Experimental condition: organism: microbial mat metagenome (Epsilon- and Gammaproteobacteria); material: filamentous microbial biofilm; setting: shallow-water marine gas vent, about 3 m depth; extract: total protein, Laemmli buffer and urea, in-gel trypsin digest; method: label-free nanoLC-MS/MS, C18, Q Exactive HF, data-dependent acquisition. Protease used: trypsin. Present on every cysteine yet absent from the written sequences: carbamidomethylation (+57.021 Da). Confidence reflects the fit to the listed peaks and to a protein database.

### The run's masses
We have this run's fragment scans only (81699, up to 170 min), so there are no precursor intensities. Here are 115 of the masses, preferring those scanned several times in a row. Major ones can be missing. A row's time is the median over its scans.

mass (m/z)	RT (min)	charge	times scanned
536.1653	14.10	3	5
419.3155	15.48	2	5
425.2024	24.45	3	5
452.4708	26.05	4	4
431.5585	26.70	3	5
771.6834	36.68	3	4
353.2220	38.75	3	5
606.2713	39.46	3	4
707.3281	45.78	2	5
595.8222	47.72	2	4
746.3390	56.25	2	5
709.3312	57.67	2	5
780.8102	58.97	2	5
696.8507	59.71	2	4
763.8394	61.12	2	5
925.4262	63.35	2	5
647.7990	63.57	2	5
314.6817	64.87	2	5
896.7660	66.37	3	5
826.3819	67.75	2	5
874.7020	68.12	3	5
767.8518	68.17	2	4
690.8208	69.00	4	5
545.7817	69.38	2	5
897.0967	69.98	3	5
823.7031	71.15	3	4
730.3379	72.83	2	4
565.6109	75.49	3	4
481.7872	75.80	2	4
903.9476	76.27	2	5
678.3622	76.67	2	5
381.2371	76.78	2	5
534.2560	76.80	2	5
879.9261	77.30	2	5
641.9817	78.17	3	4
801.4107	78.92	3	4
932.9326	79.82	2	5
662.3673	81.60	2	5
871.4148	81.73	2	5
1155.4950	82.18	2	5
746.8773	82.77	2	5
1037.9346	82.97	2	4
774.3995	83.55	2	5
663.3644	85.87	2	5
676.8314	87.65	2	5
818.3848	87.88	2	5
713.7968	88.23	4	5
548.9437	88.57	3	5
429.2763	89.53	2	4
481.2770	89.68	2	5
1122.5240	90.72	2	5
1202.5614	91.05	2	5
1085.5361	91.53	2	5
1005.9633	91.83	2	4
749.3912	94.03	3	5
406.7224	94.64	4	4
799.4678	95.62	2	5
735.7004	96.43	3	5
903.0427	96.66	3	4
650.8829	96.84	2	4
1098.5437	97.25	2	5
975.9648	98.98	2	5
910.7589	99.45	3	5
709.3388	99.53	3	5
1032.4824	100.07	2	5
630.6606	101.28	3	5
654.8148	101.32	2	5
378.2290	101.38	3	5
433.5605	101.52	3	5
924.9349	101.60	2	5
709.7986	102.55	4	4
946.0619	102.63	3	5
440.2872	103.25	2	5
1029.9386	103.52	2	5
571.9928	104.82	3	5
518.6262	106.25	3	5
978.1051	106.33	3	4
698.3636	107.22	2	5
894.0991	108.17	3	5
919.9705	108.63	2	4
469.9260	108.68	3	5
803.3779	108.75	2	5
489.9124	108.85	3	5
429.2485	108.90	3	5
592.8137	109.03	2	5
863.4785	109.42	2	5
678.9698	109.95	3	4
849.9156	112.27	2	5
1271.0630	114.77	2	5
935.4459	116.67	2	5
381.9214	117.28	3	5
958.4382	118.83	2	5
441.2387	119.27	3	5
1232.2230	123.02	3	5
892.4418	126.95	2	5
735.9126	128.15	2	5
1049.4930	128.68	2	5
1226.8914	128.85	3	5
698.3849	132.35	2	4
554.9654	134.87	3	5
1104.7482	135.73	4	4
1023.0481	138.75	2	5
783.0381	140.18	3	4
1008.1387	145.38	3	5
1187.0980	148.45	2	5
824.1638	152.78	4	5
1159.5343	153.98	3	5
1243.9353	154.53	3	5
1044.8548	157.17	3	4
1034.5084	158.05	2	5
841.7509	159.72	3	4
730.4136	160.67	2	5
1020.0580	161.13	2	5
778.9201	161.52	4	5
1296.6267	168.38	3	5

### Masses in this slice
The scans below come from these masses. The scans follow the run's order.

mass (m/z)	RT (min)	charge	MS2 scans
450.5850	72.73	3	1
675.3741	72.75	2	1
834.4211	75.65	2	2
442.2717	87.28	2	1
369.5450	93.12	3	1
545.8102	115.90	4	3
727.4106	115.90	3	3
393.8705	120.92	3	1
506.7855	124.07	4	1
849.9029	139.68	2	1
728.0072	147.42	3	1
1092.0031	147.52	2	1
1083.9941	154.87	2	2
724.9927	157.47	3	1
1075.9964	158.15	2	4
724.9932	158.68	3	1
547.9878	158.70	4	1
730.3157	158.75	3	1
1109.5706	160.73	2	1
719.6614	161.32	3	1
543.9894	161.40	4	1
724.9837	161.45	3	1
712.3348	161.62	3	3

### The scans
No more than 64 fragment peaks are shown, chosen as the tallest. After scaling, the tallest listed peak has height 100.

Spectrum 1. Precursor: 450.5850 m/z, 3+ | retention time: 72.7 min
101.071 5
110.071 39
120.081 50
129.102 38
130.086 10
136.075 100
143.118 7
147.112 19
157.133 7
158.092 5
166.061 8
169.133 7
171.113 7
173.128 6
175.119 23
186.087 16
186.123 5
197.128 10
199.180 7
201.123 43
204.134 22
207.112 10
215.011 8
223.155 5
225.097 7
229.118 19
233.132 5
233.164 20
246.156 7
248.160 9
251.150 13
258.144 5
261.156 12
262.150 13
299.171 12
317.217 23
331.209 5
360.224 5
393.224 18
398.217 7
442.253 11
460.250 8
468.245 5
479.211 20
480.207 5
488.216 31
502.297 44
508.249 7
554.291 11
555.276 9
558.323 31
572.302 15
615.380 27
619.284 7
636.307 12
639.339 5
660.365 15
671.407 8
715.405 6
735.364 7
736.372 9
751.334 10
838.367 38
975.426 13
Peptide call: KLENSYLGQIGK [0.99]
Assigned peaks:
101.071 Q immonium
129.102 y1-H2O
130.086 y1-NH3
136.075 Y immonium
147.112 y1
186.123 y2-H2O
204.134 y2
299.171 internal-LGQ
317.217 y3
468.245 b4-NH3
502.297 y5
554.291 b5-H2O
555.276 b5-NH3
572.302 b5
615.380 y6
735.364 b6

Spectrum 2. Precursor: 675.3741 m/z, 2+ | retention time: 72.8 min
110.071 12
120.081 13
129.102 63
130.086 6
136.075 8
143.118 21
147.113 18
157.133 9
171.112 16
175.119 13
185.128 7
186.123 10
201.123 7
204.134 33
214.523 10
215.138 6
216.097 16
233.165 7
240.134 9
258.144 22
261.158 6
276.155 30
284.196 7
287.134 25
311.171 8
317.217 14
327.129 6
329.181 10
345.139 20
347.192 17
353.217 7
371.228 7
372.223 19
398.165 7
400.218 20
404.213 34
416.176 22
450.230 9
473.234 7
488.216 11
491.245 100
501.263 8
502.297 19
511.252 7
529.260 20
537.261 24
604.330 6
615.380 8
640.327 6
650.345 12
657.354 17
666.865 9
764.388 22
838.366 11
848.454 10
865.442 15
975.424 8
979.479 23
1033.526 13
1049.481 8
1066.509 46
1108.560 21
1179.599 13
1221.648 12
The same neutral mass as scan 1, in a different charge state and at about the same time. Recurring here: that scan's y1, y2, y3, y5 and y6.
Peptide call: KLENSYLGQIGK [0.99]
Assigned peaks:
129.102 y1-H2O
130.086 y1-NH3
136.075 Y immonium
147.113 y1
186.123 y2-H2O
204.134 y2
317.217 y3
353.217 b3-H2O
371.228 b3
502.297 y5
615.380 y6
666.865 parent-NH3(2+)
848.454 b7
1033.526 b9
1108.560 y10
1221.648 y11

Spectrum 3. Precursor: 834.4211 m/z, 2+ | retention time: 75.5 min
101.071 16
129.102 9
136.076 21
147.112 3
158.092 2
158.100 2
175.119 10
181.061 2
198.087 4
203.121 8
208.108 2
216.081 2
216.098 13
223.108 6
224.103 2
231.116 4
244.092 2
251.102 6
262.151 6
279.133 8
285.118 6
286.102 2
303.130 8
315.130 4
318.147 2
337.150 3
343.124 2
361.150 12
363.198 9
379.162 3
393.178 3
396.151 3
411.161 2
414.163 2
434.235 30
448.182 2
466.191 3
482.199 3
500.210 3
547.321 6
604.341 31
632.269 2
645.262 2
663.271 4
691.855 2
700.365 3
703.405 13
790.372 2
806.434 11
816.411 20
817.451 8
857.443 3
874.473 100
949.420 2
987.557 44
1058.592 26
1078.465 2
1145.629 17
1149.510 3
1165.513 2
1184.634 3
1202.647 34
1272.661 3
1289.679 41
Peptide call: YSQSGSAIGNVGIATSR [0.99]
Assigned peaks:
101.071 Q immonium
136.076 Y immonium
158.092 y1-NH3
175.119 y1
198.087 internal-SQ-H2O
216.098 internal-SQ
223.108 a2
251.102 b2
262.151 y2
285.118 internal-SQS-H2O
303.130 internal-SQS
361.150 b3-H2O
363.198 y3
379.162 b3
434.235 y4
448.182 b4-H2O
466.191 b4
547.321 y5
604.341 y6
663.271 b7-H2O
700.365 y15-H2O(2+)
703.405 y7
817.451 y8
857.443 y9-NH3
874.473 y9
987.557 y10
1058.592 y11
1145.629 y12
1184.634 y13-H2O
1202.647 y13
1272.661 y14-NH3
1289.679 y14

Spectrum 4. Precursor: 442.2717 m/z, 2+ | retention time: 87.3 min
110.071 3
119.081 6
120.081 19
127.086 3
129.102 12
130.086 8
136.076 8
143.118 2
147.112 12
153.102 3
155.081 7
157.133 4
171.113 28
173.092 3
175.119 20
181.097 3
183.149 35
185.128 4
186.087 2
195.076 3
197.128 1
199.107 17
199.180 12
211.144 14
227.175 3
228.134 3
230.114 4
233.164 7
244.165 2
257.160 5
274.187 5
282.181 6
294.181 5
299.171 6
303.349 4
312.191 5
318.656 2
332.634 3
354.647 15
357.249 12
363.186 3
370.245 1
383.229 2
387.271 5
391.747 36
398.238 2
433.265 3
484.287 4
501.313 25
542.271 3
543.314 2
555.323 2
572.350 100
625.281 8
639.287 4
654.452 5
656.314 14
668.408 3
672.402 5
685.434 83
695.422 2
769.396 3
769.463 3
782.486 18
Peptide call: TPLANLVR [0.98]
Assigned peaks:
157.133 internal-LA-CO
171.113 a2
175.119 y1
181.097 b2-H2O
183.149 internal-PL-CO
185.128 internal-LA
186.087 internal-AN
199.107 b2
211.144 internal-PL
228.134 internal-NL
257.160 y2-NH3
274.187 y2
282.181 internal-PLA
294.181 b3-H2O
299.171 internal-LAN
312.191 b3
370.245 y3-NH3
383.229 b4
387.271 y3
391.747 y7(2+)
398.238 internal-ANLV
433.265 parent-H2O(2+)
484.287 y4-NH3
501.313 y4
555.323 y5-NH3
572.350 y5
668.408 y6-NH3
685.434 y6
782.486 y7

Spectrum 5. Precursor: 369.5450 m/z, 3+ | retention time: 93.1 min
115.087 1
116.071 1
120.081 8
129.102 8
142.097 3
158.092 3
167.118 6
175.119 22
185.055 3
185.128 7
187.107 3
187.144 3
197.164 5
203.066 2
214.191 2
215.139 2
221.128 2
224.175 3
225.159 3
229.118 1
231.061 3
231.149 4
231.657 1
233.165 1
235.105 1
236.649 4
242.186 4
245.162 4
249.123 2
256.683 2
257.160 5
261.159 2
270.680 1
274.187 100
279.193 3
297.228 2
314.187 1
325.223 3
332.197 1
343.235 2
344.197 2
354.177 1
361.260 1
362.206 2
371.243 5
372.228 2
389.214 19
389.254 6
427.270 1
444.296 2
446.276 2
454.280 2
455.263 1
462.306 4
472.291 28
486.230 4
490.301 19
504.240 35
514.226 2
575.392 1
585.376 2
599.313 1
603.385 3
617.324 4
Peptide call: KLFTLDDVR [0.99]
Assigned peaks:
120.081 F immonium
158.092 y1-NH3
175.119 y1
187.144 internal-TL-CO
203.066 internal-DD-CO
214.191 a2
215.139 internal-TL
221.128 internal-FT-CO
224.175 b2-H2O
225.159 b2-NH3
229.118 internal-LD
231.061 internal-DD
233.165 internal-LF-CO
236.649 b4-H2O(2+)
242.186 b2
249.123 internal-FT
257.160 y2-NH3
261.159 internal-LF
274.187 y2
344.197 internal-LFT-H2O
361.260 a3
362.206 internal-LFT
371.243 b3-H2O
372.228 b3-NH3
389.214 y3
389.254 b3
462.306 a4
472.291 b4-H2O
486.230 y4-H2O
490.301 b4
504.240 y4
575.392 a5
585.376 b5-H2O
599.313 y5-H2O
603.385 b5
617.324 y5

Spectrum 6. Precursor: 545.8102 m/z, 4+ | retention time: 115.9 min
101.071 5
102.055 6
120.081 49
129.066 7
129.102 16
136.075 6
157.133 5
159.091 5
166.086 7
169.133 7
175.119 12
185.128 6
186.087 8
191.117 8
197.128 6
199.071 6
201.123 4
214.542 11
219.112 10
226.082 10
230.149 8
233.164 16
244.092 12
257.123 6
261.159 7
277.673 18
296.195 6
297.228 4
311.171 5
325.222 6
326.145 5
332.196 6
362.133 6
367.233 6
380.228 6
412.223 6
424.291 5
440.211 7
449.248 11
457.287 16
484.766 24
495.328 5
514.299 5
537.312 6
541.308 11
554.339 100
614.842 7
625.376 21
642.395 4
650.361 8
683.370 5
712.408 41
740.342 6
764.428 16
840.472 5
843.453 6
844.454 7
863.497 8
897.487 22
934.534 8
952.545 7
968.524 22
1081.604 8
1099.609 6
Peptide call: ENITKPVVAFIAGQSAPPGKR [0.99]
Assigned peaks:
101.071 Q immonium
102.055 a1
120.081 F immonium
129.066 internal-AG
157.133 internal-IA-CO
169.133 internal-PV-CO
175.119 y1
185.128 internal-IA
186.087 internal-GQ
191.117 internal-AF-CO
197.128 internal-PV
219.112 internal-AF
226.082 b2-H2O
230.149 internal-TK
233.164 internal-FI-CO
244.092 b2
257.123 internal-AGQ
261.159 internal-FI
277.673 y5(2+)
296.195 internal-PVV
325.222 internal-KPV
332.196 internal-AFI
367.233 internal-PVVA
380.228 internal-PPGK
412.223 y8-NH3(2+)
424.291 internal-KPVV
440.211 b4-H2O
449.248 y9(2+)
457.287 y4
484.766 y10(2+)
514.299 internal-PVVAF
537.312 y5-NH3
541.308 y11(2+)
554.339 y5
614.842 y12(2+)
625.376 y6
650.361 y13(2+)
683.370 b6
712.408 y7
764.428 b7-H2O
840.472 y8
863.497 b8-H2O
897.487 y9
934.534 b9-H2O
952.545 b9
968.524 y10
1081.604 y11
1099.609 b10

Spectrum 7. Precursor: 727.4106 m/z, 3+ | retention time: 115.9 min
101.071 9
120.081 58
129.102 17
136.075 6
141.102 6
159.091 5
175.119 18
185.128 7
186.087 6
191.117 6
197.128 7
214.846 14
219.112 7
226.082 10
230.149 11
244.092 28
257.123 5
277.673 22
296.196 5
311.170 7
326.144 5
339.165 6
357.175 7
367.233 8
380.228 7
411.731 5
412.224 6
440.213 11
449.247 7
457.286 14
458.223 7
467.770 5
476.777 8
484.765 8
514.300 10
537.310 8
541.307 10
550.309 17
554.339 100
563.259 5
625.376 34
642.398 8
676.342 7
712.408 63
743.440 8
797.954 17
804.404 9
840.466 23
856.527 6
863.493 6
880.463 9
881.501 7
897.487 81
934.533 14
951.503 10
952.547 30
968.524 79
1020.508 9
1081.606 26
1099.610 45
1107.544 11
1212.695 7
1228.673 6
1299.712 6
The same neutral mass as scan 6, in a different charge state and at about the same time. Recurring here: that scan's y7, y8, y9, y9(2+), y10, y10(2+), y11 and y11(2+).
Peptide call: ENITKPVVAFIAGQSAPPGKR [0.99]
Assigned peaks:
101.071 Q immonium
120.081 F immonium
175.119 y1
185.128 internal-IA
186.087 internal-GQ
191.117 internal-AF-CO
197.128 internal-PV
219.112 internal-AF
226.082 b2-H2O
230.149 internal-TK
244.092 b2
257.123 internal-AGQ
277.673 y5(2+)
296.196 internal-PVV
339.165 b3-H2O
357.175 b3
367.233 internal-PVVA
380.228 internal-PPGK
411.731 y8-H2O(2+)
412.224 y8-NH3(2+)
440.213 b4-H2O
449.247 y9(2+)
457.286 y4
458.223 b4
467.770 b9-H2O(2+)
476.777 b9(2+)
484.765 y10(2+)
514.300 internal-PVVAF
537.310 y5-NH3
541.307 y11(2+)
550.309 b10(2+)
554.339 y5
625.376 y6
712.408 y7
797.954 y16(2+)
840.466 y8
863.493 b8-H2O
880.463 y9-NH3
881.501 b8
897.487 y9
934.533 b9-H2O
951.503 y10-NH3
952.547 b9
968.524 y10
1081.606 y11
1099.610 b10
1212.695 b11
1228.673 y12
1299.712 y13

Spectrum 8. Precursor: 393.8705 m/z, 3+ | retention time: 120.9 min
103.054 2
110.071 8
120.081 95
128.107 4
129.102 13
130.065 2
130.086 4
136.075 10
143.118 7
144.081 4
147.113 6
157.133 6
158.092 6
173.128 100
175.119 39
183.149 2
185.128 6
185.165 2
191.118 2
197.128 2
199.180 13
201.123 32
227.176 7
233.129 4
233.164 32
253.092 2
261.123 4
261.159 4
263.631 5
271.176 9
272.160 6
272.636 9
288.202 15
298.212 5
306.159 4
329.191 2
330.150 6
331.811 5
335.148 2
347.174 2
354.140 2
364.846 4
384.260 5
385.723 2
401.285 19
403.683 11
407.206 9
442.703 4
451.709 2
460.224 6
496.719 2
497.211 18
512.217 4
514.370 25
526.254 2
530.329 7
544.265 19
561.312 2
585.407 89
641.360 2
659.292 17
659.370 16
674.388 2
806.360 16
Peptide call: FLIFDHTMR [0.50]; else FLLFDHTMR [0.50]
I/L variants: identical fragment masses.
Assigned peaks (first sequence):
110.071 H immonium
120.081 F immonium
158.092 y1-NH3
175.119 y1
233.164 a2
261.159 b2
263.631 y4-H2O(2+)
272.636 y4(2+)
306.159 y2
330.150 y5(2+)
354.140 internal-DHT
403.683 y6(2+)
407.206 y3
451.709 y7-NH3(2+)
460.224 y7(2+)
526.254 y4-H2O
544.265 y4
659.292 y5
806.360 y6

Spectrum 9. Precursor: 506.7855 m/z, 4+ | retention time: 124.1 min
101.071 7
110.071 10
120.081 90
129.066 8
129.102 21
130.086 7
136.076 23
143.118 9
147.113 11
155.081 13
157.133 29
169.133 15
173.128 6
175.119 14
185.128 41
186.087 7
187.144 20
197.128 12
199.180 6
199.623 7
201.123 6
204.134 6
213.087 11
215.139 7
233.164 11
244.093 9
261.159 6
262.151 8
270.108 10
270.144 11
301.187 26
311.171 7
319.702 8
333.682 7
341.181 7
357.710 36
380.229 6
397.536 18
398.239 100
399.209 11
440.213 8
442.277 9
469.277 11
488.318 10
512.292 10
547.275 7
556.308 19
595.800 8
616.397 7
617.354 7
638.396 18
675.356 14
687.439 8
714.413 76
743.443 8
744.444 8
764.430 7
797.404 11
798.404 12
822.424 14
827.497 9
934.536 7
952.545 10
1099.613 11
Against scan 7, the neutral mass is about 156.10 Da lighter. Shared peaks include that scan's b2, b9 and b10. Shifted by that mass, divided by the ion's charge: scan 7's y4 to 301.187 (y3 here), y5 to 398.239 (y4 here), y5(2+) to 199.623 (y4(2+) here), y6 to 469.277 (y5 here), y7 to 556.308 (y6 here).
Peptide call: ENITKPVVAFIAGQSAPPGK [0.90]
Assigned peaks:
101.071 Q immonium
120.081 F immonium
129.102 y1-H2O
130.086 y1-NH3
147.113 y1
199.623 y4(2+)
204.134 y2
244.093 b2
270.144 y6-NH3(2+)
301.187 y3
380.229 y4-H2O
398.239 y4
440.213 b4-H2O
469.277 y5
556.308 y6
764.430 b7-H2O
934.536 b9-H2O
952.545 b9
1099.613 b10

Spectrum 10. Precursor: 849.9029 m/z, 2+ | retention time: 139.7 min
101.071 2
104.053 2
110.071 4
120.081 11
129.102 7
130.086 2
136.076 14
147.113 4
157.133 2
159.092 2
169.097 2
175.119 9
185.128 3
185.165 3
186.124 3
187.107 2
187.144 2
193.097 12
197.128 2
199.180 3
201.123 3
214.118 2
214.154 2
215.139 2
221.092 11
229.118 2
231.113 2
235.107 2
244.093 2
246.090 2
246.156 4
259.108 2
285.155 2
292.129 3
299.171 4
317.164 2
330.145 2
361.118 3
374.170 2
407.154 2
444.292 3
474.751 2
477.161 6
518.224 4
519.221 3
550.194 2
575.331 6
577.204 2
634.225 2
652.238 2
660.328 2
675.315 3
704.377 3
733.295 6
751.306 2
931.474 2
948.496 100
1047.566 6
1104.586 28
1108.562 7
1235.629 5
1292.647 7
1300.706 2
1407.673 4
Peptide call: GYADGMGVPFEMGIVR [0.99]
Assigned peaks:
104.053 M immonium
120.081 F immonium
136.076 Y immonium
175.119 y1
193.097 a2
197.128 internal-VP
221.092 b2
235.107 internal-YA
244.093 internal-ADG
246.090 internal-GMG
292.129 b3
361.118 internal-DGMG
374.170 internal-PFE
407.154 b4
444.292 y4
474.751 y8(2+)
575.331 y5
577.204 b6-H2O
634.225 b7-H2O
652.238 b7
675.315 internal-PFEMGI
704.377 y6
733.295 b8-H2O
751.306 b8
931.474 y8-NH3
948.496 y8
1047.566 y9
1104.586 y10
1235.629 y11
1292.647 y12
1407.673 y13

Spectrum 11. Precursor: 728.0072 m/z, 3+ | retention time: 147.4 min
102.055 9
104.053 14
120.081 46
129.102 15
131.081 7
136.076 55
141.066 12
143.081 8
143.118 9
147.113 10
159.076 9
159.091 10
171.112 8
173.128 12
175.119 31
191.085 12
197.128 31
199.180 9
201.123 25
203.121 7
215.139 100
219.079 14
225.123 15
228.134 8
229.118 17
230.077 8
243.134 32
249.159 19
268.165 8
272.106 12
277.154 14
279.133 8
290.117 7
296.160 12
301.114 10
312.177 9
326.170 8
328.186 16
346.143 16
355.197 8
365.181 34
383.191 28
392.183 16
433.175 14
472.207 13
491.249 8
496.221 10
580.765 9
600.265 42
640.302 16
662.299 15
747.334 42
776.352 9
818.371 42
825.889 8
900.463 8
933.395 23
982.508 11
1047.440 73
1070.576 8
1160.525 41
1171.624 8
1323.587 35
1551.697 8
Peptide call: ELASMVDIYINDAFGACHR [0.99]
Assigned peaks:
102.055 a1
104.053 M immonium
120.081 F immonium
131.081 internal-AS-CO
136.076 Y immonium
141.066 internal-AS-H2O
159.076 internal-AS
175.119 y1
191.085 internal-SM-CO
201.123 internal-DI-CO
215.139 a2
219.079 internal-SM
225.123 b2-H2O
228.134 internal-IN
229.118 internal-DI
230.077 internal-ND
243.134 b2
249.159 internal-IY-CO
272.106 internal-ASM-H2O
277.154 internal-IY
290.117 internal-ASM
296.160 b3-H2O
301.114 internal-NDA
312.177 y2
328.186 internal-VDI
346.143 internal-MVD
383.191 b4-H2O
392.183 internal-DIY
433.175 internal-SMVD
472.207 y3
491.249 internal-VDIY
580.765 y10(2+)
600.265 y5
662.299 y11(2+)
747.334 y6
776.352 y13(2+)
818.371 y7
825.889 y14(2+)
933.395 y8
1047.440 y9
1160.525 y10
1323.587 y11
1551.697 y13

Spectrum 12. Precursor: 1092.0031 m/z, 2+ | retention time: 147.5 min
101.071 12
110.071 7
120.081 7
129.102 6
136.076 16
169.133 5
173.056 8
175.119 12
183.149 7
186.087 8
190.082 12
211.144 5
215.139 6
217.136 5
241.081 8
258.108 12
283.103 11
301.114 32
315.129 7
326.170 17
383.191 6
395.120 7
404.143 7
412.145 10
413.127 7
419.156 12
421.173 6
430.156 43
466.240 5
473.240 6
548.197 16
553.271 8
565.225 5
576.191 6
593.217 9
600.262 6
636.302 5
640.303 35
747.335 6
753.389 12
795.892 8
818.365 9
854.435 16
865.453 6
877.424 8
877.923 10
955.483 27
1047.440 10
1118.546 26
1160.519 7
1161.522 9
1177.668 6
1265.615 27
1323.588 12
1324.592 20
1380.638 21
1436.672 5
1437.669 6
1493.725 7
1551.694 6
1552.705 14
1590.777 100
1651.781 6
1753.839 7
Peptide call: ELASMVDIYINDAFGACHR selected as M+1 [0.90]
Assigned peaks:
110.071 H immonium
120.081 F immonium
136.076 Y immonium
175.119 y1
215.139 a2
383.191 b4-H2O
600.262 y5
747.335 y6
818.365 y7
1047.440 y9
1160.519 y10
1161.522 y10+i
1323.588 y11
1324.592 y11+i
1436.672 y12
1437.669 y12+i
1551.694 y13
1552.705 y13+i

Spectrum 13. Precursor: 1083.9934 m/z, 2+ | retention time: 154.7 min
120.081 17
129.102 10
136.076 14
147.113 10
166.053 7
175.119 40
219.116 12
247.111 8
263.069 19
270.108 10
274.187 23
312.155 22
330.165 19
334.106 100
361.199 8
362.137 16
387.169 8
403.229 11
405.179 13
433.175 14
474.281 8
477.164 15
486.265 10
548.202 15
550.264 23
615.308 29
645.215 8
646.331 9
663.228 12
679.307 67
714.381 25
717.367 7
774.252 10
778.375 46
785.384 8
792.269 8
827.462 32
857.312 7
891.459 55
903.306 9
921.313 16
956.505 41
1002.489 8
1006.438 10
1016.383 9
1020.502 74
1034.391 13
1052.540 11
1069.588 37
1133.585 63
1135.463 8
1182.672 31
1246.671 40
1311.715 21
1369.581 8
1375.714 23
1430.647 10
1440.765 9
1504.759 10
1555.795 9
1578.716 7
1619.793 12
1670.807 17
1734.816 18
Peptide call: ADM(+15.99)VDDEELLELVEM(+15.99)EVR [0.99]
Assigned peaks:
175.119 y1
219.116 internal-M(+15.99)V-CO
247.111 internal-M(+15.99)V
263.069 internal-DM(+15.99)
270.108 b3-CH4SO
274.187 y2
334.106 b3
362.137 internal-DM(+15.99)V
403.229 y3
405.179 a4
433.175 b4
477.164 internal-DM(+15.99)VD
486.265 y4-CH4SO
548.202 b5
550.264 y4
615.308 y5-CH4SO
645.215 b6-H2O
663.228 b6
679.307 y5
714.381 y6-CH4SO
774.252 b7-H2O
778.375 y6
792.269 b7
827.462 y7-CH4SO
857.312 b8-CH4SO
891.459 y7
903.306 b8-H2O
921.313 b8
956.505 y8-CH4SO
1002.489 y8-H2O
1016.383 b9-H2O
1020.502 y8
1034.391 b9
1069.588 y9-CH4SO
1133.585 y9
1182.672 y10-CH4SO
1246.671 y10
1311.715 y11-CH4SO
1375.714 y11
1440.765 y12-CH4SO
1504.759 y12
1619.793 y13
1670.807 y14-CH4SO
1734.816 y14

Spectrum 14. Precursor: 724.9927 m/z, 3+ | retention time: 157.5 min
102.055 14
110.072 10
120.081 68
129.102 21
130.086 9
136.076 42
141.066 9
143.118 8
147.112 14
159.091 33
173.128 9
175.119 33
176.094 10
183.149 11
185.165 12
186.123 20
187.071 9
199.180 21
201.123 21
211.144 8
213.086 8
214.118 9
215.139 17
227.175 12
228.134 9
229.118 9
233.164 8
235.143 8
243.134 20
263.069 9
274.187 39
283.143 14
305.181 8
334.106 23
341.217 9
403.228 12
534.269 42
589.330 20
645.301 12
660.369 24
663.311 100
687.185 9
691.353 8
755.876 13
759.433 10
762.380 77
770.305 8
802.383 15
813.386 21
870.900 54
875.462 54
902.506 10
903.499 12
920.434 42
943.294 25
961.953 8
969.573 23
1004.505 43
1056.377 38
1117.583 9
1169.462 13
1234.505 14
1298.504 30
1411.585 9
Against scan 13, the neutral mass is about 5.98 Da heavier. Recurring here: scan 13's b3, y1, y2 and y3.
Peptide call: ADM(+15.99)VDDEELLELVEMEVR with a sodium ion in place of a proton (+21.982 Da); the site is not settled [0.90]
Assigned peaks:
102.055 E immonium
175.119 y1
187.071 b2
199.180 internal-LL-CO
201.123 internal-VE-CO
215.139 internal-LE-CO
227.175 internal-LL
229.118 internal-VE
243.134 internal-LE
263.069 internal-DM(+15.99)
274.187 y2
334.106 b3
403.228 y3
534.269 y4
645.301 y5-H2O
663.311 y5
691.353 y11(2+)
755.876 y12(2+)
762.380 y6
813.386 y13(2+)
870.900 y14(2+)
875.462 y7
920.434 y15(2+)
943.294 b8
1004.505 y8
1056.377 b9
1117.583 y9
1169.462 b10
1234.505 b11-CH4SO
1298.504 b11
1411.585 b12

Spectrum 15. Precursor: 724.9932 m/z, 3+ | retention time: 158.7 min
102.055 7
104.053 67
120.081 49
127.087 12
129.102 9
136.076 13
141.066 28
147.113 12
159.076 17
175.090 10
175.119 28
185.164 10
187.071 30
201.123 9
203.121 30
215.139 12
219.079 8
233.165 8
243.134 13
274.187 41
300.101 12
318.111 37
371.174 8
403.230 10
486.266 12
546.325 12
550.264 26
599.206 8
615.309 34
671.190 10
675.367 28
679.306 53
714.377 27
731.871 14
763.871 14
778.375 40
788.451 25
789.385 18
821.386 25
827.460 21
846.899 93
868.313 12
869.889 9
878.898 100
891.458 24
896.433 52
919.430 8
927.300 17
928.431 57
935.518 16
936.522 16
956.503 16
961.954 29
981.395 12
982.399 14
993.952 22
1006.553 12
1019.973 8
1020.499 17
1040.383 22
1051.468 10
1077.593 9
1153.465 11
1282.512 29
Same precursor as scan 14. A modification may sit on another residue here, which would move the fragments between the two sites. Shared peaks include that scan's b2, y1, y2 and y3.
Peptide call: ADMVDDEELLELVEM(+15.99)EVR with a sodium ion in place of a proton (+21.982 Da) (unlocalised) [0.90]
Assigned peaks:
102.055 E immonium
104.053 M immonium
159.076 a2
175.119 y1
187.071 b2
215.139 internal-LE-CO
243.134 internal-LE
274.187 y2
300.101 b3-H2O
318.111 b3
403.230 y3
486.266 y4-CH4SO
550.264 y4
615.309 y5-CH4SO
679.306 y5
714.377 y6-CH4SO
731.871 y12-CH4SO(2+)
763.871 y12(2+)
778.375 y6
789.385 y13-CH4SO(2+)
821.386 y13(2+)
827.460 y7-CH4SO
846.899 y14-CH4SO(2+)
869.889 y14-H2O(2+)
878.898 y14(2+)
891.458 y7
896.433 y15-CH4SO(2+)
919.430 y15-H2O(2+)
927.300 b8
928.431 y15(2+)
956.503 y8-CH4SO
961.954 y16-CH4SO(2+)
993.952 y16(2+)
1020.499 y8
1040.383 b9
1051.468 y17(2+)
1153.465 b10
1282.512 b11

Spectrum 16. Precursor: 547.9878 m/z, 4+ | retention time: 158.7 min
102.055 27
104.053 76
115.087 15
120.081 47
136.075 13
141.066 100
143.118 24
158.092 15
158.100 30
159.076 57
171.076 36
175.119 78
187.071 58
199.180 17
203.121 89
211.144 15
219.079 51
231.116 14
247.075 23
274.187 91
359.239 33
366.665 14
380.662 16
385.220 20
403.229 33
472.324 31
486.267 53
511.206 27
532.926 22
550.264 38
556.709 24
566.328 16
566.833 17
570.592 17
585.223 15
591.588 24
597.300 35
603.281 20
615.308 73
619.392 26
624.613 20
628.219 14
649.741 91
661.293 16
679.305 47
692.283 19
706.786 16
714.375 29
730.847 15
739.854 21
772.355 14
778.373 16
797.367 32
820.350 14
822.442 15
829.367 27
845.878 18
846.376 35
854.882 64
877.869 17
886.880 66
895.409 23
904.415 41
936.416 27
Relative to scan 13, this peptide measures about 21.95 Da heavier. Recurring here: that scan's y1, y2, y3, y4, y5 and y6.
Peptide call: ADMVDDEELLELVEM(+15.99)EVR plus a calcium ion in place of two protons (+37.947 Da), site not determined [0.90]
Assigned peaks:
102.055 E immonium
104.053 M immonium
158.092 y1-NH3
159.076 a2
175.119 y1
187.071 b2
274.187 y2
385.220 y3-H2O
403.229 y3
486.267 y4-CH4SO
550.264 y4
615.308 y5-CH4SO
661.293 y5-H2O
679.305 y5
714.375 y6-CH4SO
778.373 y6
797.367 y13-CH4SO(2+)
829.367 y13(2+)
854.882 y14-CH4SO(2+)
877.869 y14-H2O(2+)
886.880 y14(2+)
904.415 y15-CH4SO(2+)
936.416 y15(2+)

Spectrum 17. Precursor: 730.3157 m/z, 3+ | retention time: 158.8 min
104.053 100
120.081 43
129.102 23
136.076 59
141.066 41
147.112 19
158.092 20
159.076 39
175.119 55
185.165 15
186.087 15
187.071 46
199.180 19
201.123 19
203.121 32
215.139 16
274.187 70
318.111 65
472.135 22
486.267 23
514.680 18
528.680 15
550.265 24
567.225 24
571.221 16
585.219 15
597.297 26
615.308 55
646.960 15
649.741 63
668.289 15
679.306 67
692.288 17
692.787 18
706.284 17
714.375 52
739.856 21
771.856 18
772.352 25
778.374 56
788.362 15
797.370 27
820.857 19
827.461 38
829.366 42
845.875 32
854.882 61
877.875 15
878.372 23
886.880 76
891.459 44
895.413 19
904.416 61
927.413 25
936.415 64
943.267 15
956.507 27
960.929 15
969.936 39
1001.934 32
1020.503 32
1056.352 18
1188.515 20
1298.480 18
Same neutral mass as scan 16, at another charge and at about the same time. Recurring here: scan 16's y1, y2, y4, y5, y6, y13(2+), y14(2+) and y15(2+).
Peptide call: ADMVDDEELLELVEM(+15.99)EVR + a calcium ion in place of two protons (+37.947 Da) (site open) [0.90]
Assigned peaks:
104.053 M immonium
158.092 y1-NH3
159.076 a2
175.119 y1
187.071 b2
274.187 y2
318.111 b3
486.267 y4-CH4SO
550.265 y4
615.308 y5-CH4SO
668.289 y16(3+)
679.306 y5
714.375 y6-CH4SO
739.856 y12-CH4SO(2+)
771.856 y12(2+)
772.352 y12(2+)+i
778.374 y6
797.370 y13-CH4SO(2+)
820.857 y13-NH3(2+)
827.461 y7-CH4SO
829.366 y13(2+)
854.882 y14-CH4SO(2+)
877.875 y14-H2O(2+)
878.372 y14-NH3(2+)
886.880 y14(2+)
891.459 y7
904.416 y15-CH4SO(2+)
927.413 y15-H2O(2+)
936.415 y15(2+)
943.267 b8
956.507 y8-CH4SO
969.936 y16-CH4SO(2+)
1001.934 y16(2+)
1020.503 y8
1056.352 b9
1298.480 b11

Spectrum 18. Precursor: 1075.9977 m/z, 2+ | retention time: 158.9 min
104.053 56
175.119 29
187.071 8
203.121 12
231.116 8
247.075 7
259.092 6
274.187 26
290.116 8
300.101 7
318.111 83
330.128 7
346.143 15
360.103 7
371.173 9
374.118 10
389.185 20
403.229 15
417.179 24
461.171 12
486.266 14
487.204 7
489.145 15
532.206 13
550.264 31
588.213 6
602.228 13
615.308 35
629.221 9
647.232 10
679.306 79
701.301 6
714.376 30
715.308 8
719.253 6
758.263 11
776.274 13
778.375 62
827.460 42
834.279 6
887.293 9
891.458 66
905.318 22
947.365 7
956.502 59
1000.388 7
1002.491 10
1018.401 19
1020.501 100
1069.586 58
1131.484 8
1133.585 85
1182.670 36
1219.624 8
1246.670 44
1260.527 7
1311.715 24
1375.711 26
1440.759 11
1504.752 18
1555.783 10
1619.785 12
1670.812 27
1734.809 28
Relative to scan 13, this peptide measures about 15.99 Da lighter. Shared peaks include that scan's y7, y8, y9, y10, y11, y12, y13 and y14. Shifted by that mass: scan 13's b3 to 318.111, b4 to 417.179, b5 to 532.206, b6 to 647.232, b7 to 776.274.
Peptide call: ADMVDDEELLELVEM(+15.99)EVR [0.99]
Assigned peaks:
104.053 M immonium
175.119 y1
187.071 b2
203.121 internal-MV-CO
231.116 internal-MV
247.075 internal-DM
259.092 internal-EE
274.187 y2
290.116 a3
300.101 b3-H2O
318.111 b3
330.128 internal-VDD
346.143 internal-DMV
360.103 internal-DDE
374.118 internal-DEE
389.185 a4
403.229 y3
417.179 b4
461.171 internal-DMVD
486.266 y4-CH4SO
487.204 internal-DEEL
489.145 internal-DDEE
532.206 b5
550.264 y4
615.308 y5-CH4SO
629.221 b6-H2O
647.232 b6
679.306 y5
714.376 y6-CH4SO
758.263 b7-H2O
776.274 b7
778.375 y6
827.460 y7-CH4SO
891.458 y7
905.318 b8
956.502 y8-CH4SO
1000.388 b9-H2O
1002.491 y8-H2O
1018.401 b9
1020.501 y8
1069.586 y9-CH4SO
1131.484 b10
1133.585 y9
1182.670 y10-CH4SO
1246.670 y10
1260.527 b11
1311.715 y11-CH4SO
1375.711 y11
1440.759 y12-CH4SO
1504.752 y12
1555.783 y13-CH4SO
1619.785 y13
1670.812 y14-CH4SO
1734.809 y14

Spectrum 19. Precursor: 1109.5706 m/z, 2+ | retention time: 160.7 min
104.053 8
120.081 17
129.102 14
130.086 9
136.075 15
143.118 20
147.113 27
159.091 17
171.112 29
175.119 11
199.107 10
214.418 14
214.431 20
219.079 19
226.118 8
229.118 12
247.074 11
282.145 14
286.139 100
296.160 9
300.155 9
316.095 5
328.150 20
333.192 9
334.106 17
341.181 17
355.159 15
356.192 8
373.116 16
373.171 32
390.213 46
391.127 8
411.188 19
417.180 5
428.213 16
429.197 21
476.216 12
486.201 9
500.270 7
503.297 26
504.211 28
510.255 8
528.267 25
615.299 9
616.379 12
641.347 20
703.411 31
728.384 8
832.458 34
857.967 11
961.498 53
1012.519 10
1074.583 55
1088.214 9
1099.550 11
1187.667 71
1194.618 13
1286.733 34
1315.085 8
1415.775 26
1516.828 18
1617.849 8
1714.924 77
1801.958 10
Peptide call: GLDMSPTTEVLLEESLLGWK [0.99]
Assigned peaks:
104.053 M immonium
129.102 y1-H2O
130.086 y1-NH3
143.118 a2
147.113 y1
159.091 W immonium
171.112 b2
199.107 internal-PT
219.079 internal-MS
229.118 internal-LD
247.074 internal-DM
282.145 internal-PTT-H2O
286.139 b3
300.155 internal-PTT
316.095 internal-DMS-H2O
333.192 y2
334.106 internal-DMS
390.213 y3
417.180 b4
429.197 internal-PTTE
476.216 a5
486.201 b5-H2O
503.297 y4
504.211 b5
528.267 internal-PTTEV
616.379 y5
641.347 internal-PTTEVL
703.411 y6
832.458 y7
857.967 y15(2+)
961.498 y8
1074.583 y9
1187.667 y10
1286.733 y11
1415.775 y12
1516.828 y13
1714.924 y15
1801.958 y16

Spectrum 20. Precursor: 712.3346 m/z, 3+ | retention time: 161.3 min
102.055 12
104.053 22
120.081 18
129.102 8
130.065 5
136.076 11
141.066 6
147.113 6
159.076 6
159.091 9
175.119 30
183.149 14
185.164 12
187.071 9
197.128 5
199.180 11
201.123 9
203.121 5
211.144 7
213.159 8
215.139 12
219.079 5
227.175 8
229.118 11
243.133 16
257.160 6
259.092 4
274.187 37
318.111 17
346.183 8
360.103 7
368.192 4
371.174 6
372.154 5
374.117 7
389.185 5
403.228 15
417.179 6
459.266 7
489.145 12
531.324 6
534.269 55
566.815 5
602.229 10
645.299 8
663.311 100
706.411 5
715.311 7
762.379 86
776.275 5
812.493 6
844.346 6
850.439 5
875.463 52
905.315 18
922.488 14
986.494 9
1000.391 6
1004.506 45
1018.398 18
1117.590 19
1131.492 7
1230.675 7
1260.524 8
Against scan 18, the neutral mass is about 16.00 Da lighter. The peaks in common include that scan's b7, b8, b9, b10, b11, y1, y2 and y3. Moved by the same mass: that scan's y4 to 534.269, y5 to 663.311, y6 to 762.379, y7 to 875.463, y8 to 1004.506.
Peptide call: ADMVDDEELLELVEMEVR [0.99]
Assigned peaks:
102.055 E immonium
104.053 M immonium
159.076 a2
175.119 y1
185.164 internal-LV-CO
187.071 b2
199.180 internal-LL-CO
201.123 internal-VE-CO
213.159 internal-LV
215.139 internal-EL-CO
227.175 internal-LL
229.118 internal-VE
243.133 internal-EL
257.160 y2-NH3
259.092 internal-EE
274.187 y2
318.111 b3
360.103 internal-DDE
374.117 internal-DEE
389.185 a4
403.228 y3
417.179 b4
489.145 internal-DDEE
534.269 y4
645.299 y5-H2O
663.311 y5
762.379 y6
776.275 b7
875.463 y7
905.315 b8
986.494 y8-H2O
1000.391 b9-H2O
1004.506 y8
1018.398 b9
1117.590 y9
1131.492 b10
1230.675 y10
1260.524 b11

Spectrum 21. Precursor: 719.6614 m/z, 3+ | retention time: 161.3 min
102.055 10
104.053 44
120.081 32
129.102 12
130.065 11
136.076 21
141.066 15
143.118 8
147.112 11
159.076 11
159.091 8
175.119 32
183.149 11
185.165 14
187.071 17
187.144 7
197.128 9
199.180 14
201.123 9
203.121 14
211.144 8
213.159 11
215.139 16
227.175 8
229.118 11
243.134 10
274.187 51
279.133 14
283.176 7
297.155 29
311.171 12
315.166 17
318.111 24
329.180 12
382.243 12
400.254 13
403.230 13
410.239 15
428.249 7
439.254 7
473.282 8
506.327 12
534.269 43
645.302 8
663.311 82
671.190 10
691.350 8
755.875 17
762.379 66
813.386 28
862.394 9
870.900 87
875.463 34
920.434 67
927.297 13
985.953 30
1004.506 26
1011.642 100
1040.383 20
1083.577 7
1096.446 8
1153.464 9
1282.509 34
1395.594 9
Against scan 14, the neutral mass is about 15.99 Da lighter. Shared peaks include that scan's y6, y7, y8, y11(2+), y12(2+), y13(2+), y14(2+) and y15(2+). Moved by the same mass: scan 14's b3 to 318.111, b8 to 927.297, b9 to 1040.383, b10 to 1153.464, b11 to 1282.509.
Peptide call: ADMVDDEELLELVEMEVR with a sodium ion in place of a proton (+21.982 Da); the site is not settled [0.90]
Assigned peaks:
102.055 E immonium
104.053 M immonium
159.076 a2
175.119 y1
185.165 internal-LV-CO
187.071 b2
199.180 internal-LL-CO
201.123 internal-VE-CO
213.159 internal-LV
215.139 internal-LE-CO
227.175 internal-LL
229.118 internal-VE
243.134 internal-LE
274.187 y2
318.111 b3
403.230 y3
534.269 y4
645.302 y5-H2O
663.311 y5
691.350 y11(2+)
755.875 y12(2+)
762.379 y6
813.386 y13(2+)
862.394 y14-NH3(2+)
870.900 y14(2+)
875.463 y7
920.434 y15(2+)
927.297 b8
985.953 y16(2+)
1004.506 y8
1040.383 b9
1153.464 b10
1282.509 b11
1395.594 b12

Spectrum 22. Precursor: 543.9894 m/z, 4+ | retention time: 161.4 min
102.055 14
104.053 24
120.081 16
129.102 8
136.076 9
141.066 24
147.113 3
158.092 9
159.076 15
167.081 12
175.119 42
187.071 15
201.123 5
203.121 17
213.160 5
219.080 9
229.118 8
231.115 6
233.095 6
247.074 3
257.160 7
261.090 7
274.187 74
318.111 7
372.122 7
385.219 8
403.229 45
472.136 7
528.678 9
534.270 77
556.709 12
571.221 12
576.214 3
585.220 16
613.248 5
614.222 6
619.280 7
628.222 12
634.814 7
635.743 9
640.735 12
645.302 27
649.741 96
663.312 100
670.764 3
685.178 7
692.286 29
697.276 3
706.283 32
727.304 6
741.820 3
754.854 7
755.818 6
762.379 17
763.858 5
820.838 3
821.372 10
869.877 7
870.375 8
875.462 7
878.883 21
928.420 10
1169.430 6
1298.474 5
Compared with scan 16, the neutral mass is about 15.99 Da lighter. The peaks in common include that scan's b2, y1, y2 and y3. Shifted by that mass, divided by the ion's charge: that scan's y4 to 534.270, y5 to 663.312, y6 to 762.379, y13(2+) to 821.372, y14(2+) to 878.883.
Peptide call: ADMVDDEELLELVEMEVR and a calcium ion in place of two protons (+37.947 Da), position not fixed by the fragments [0.90]
Assigned peaks:
102.055 E immonium
104.053 M immonium
158.092 y1-NH3
159.076 a2
175.119 y1
187.071 b2
201.123 internal-VE-CO
203.121 internal-MV-CO
213.160 internal-LV
219.080 internal-DM-CO
229.118 internal-VE
231.115 internal-MV
233.095 internal-EM-CO
247.074 internal-DM
257.160 y2-NH3
261.090 internal-EM
274.187 y2
318.111 b3
385.219 y3-H2O
403.229 y3
534.270 y4
645.302 y5-H2O
663.312 y5
685.178 b6
762.379 y6
821.372 y13(2+)
869.877 y14-H2O(2+)
870.375 y14-NH3(2+)
875.462 y7
878.883 y14(2+)
928.420 y15(2+)
1169.430 b10
1298.474 b11

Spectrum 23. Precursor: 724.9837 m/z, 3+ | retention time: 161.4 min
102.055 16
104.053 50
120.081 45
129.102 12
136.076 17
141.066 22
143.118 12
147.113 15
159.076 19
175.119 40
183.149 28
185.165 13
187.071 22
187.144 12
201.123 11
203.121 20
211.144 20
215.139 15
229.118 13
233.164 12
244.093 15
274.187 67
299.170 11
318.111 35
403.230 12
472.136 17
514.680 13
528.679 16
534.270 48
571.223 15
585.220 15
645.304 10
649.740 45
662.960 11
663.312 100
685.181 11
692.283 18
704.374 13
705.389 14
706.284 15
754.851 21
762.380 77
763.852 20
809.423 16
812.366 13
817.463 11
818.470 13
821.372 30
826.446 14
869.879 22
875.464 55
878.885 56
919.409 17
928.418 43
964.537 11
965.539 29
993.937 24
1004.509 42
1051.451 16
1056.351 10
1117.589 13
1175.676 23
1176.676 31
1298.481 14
The same neutral mass as scan 22, in a different charge state and at about the same time. A modification may sit on another residue here, which would move the fragments between the two sites. The peaks in common include scan 22's y3, y4, y5, y6, y7, y13(2+), y14(2+) and y15(2+).
Peptide call: ADMVDDEELLELVEMEVR with a calcium ion in place of two protons (+37.947 Da); the site is not settled [0.90]
Assigned peaks:
102.055 E immonium
104.053 M immonium
159.076 a2
175.119 y1
187.071 b2
201.123 internal-VE-CO
229.118 internal-VE
274.187 y2
318.111 b3
403.230 y3
534.270 y4
645.304 y5-H2O
662.960 y16(3+)
663.312 y5
754.851 y12-H2O(2+)
762.380 y6
763.852 y12(2+)
812.366 y13-H2O(2+)
821.372 y13(2+)
869.879 y14-H2O(2+)
875.464 y7
878.885 y14(2+)
919.409 y15-H2O(2+)
928.418 y15(2+)
993.937 y16(2+)
1004.509 y8
1051.451 y17(2+)
1056.351 b9
1117.589 y9
1298.481 b11

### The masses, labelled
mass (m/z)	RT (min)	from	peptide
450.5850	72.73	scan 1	KLENSYLGQIGK
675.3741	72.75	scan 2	KLENSYLGQIGK
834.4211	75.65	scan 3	YSQSGSAIGNVGIATSR
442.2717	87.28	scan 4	TPLANLVR
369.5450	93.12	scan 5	KLFTLDDVR
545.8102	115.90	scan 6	ENITKPVVAFIAGQSAPPGKR
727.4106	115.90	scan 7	ENITKPVVAFIAGQSAPPGKR
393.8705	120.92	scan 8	FLIFDHTMR (I or L uncertain)
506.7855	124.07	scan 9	ENITKPVVAFIAGQSAPPGK
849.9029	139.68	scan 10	GYADGMGVPFEMGIVR
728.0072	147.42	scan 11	ELASMVDIYINDAFGACHR
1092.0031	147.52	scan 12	ELASMVDIYINDAFGACHR selected as M+1
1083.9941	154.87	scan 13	ADM(+15.99)VDDEELLELVEM(+15.99)EVR
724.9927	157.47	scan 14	ADM(+15.99)VDDEELLELVEMEVR and a sodium ion in place of a proton (+21.982 Da), position not fixed by the fragments
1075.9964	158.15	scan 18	ADMVDDEELLELVEM(+15.99)EVR
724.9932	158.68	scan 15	ADMVDDEELLELVEM(+15.99)EVR plus a sodium ion in place of a proton (+21.982 Da), site not determined
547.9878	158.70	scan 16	ADMVDDEELLELVEM(+15.99)EVR and a calcium ion in place of two protons (+37.947 Da), position not fixed by the fragments
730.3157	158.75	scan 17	ADMVDDEELLELVEM(+15.99)EVR with a calcium ion in place of two protons (+37.947 Da); the site is not settled
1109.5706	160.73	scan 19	GLDMSPTTEVLLEESLLGWK
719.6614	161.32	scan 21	ADMVDDEELLELVEMEVR, carrying a sodium ion in place of a proton (+21.982 Da) at an undetermined site
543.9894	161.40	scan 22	ADMVDDEELLELVEMEVR + a calcium ion in place of two protons (+37.947 Da) (site open)
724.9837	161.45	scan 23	ADMVDDEELLELVEMEVR, carrying a calcium ion in place of two protons (+37.947 Da) at an undetermined site
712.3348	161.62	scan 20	ADMVDDEELLELVEMEVR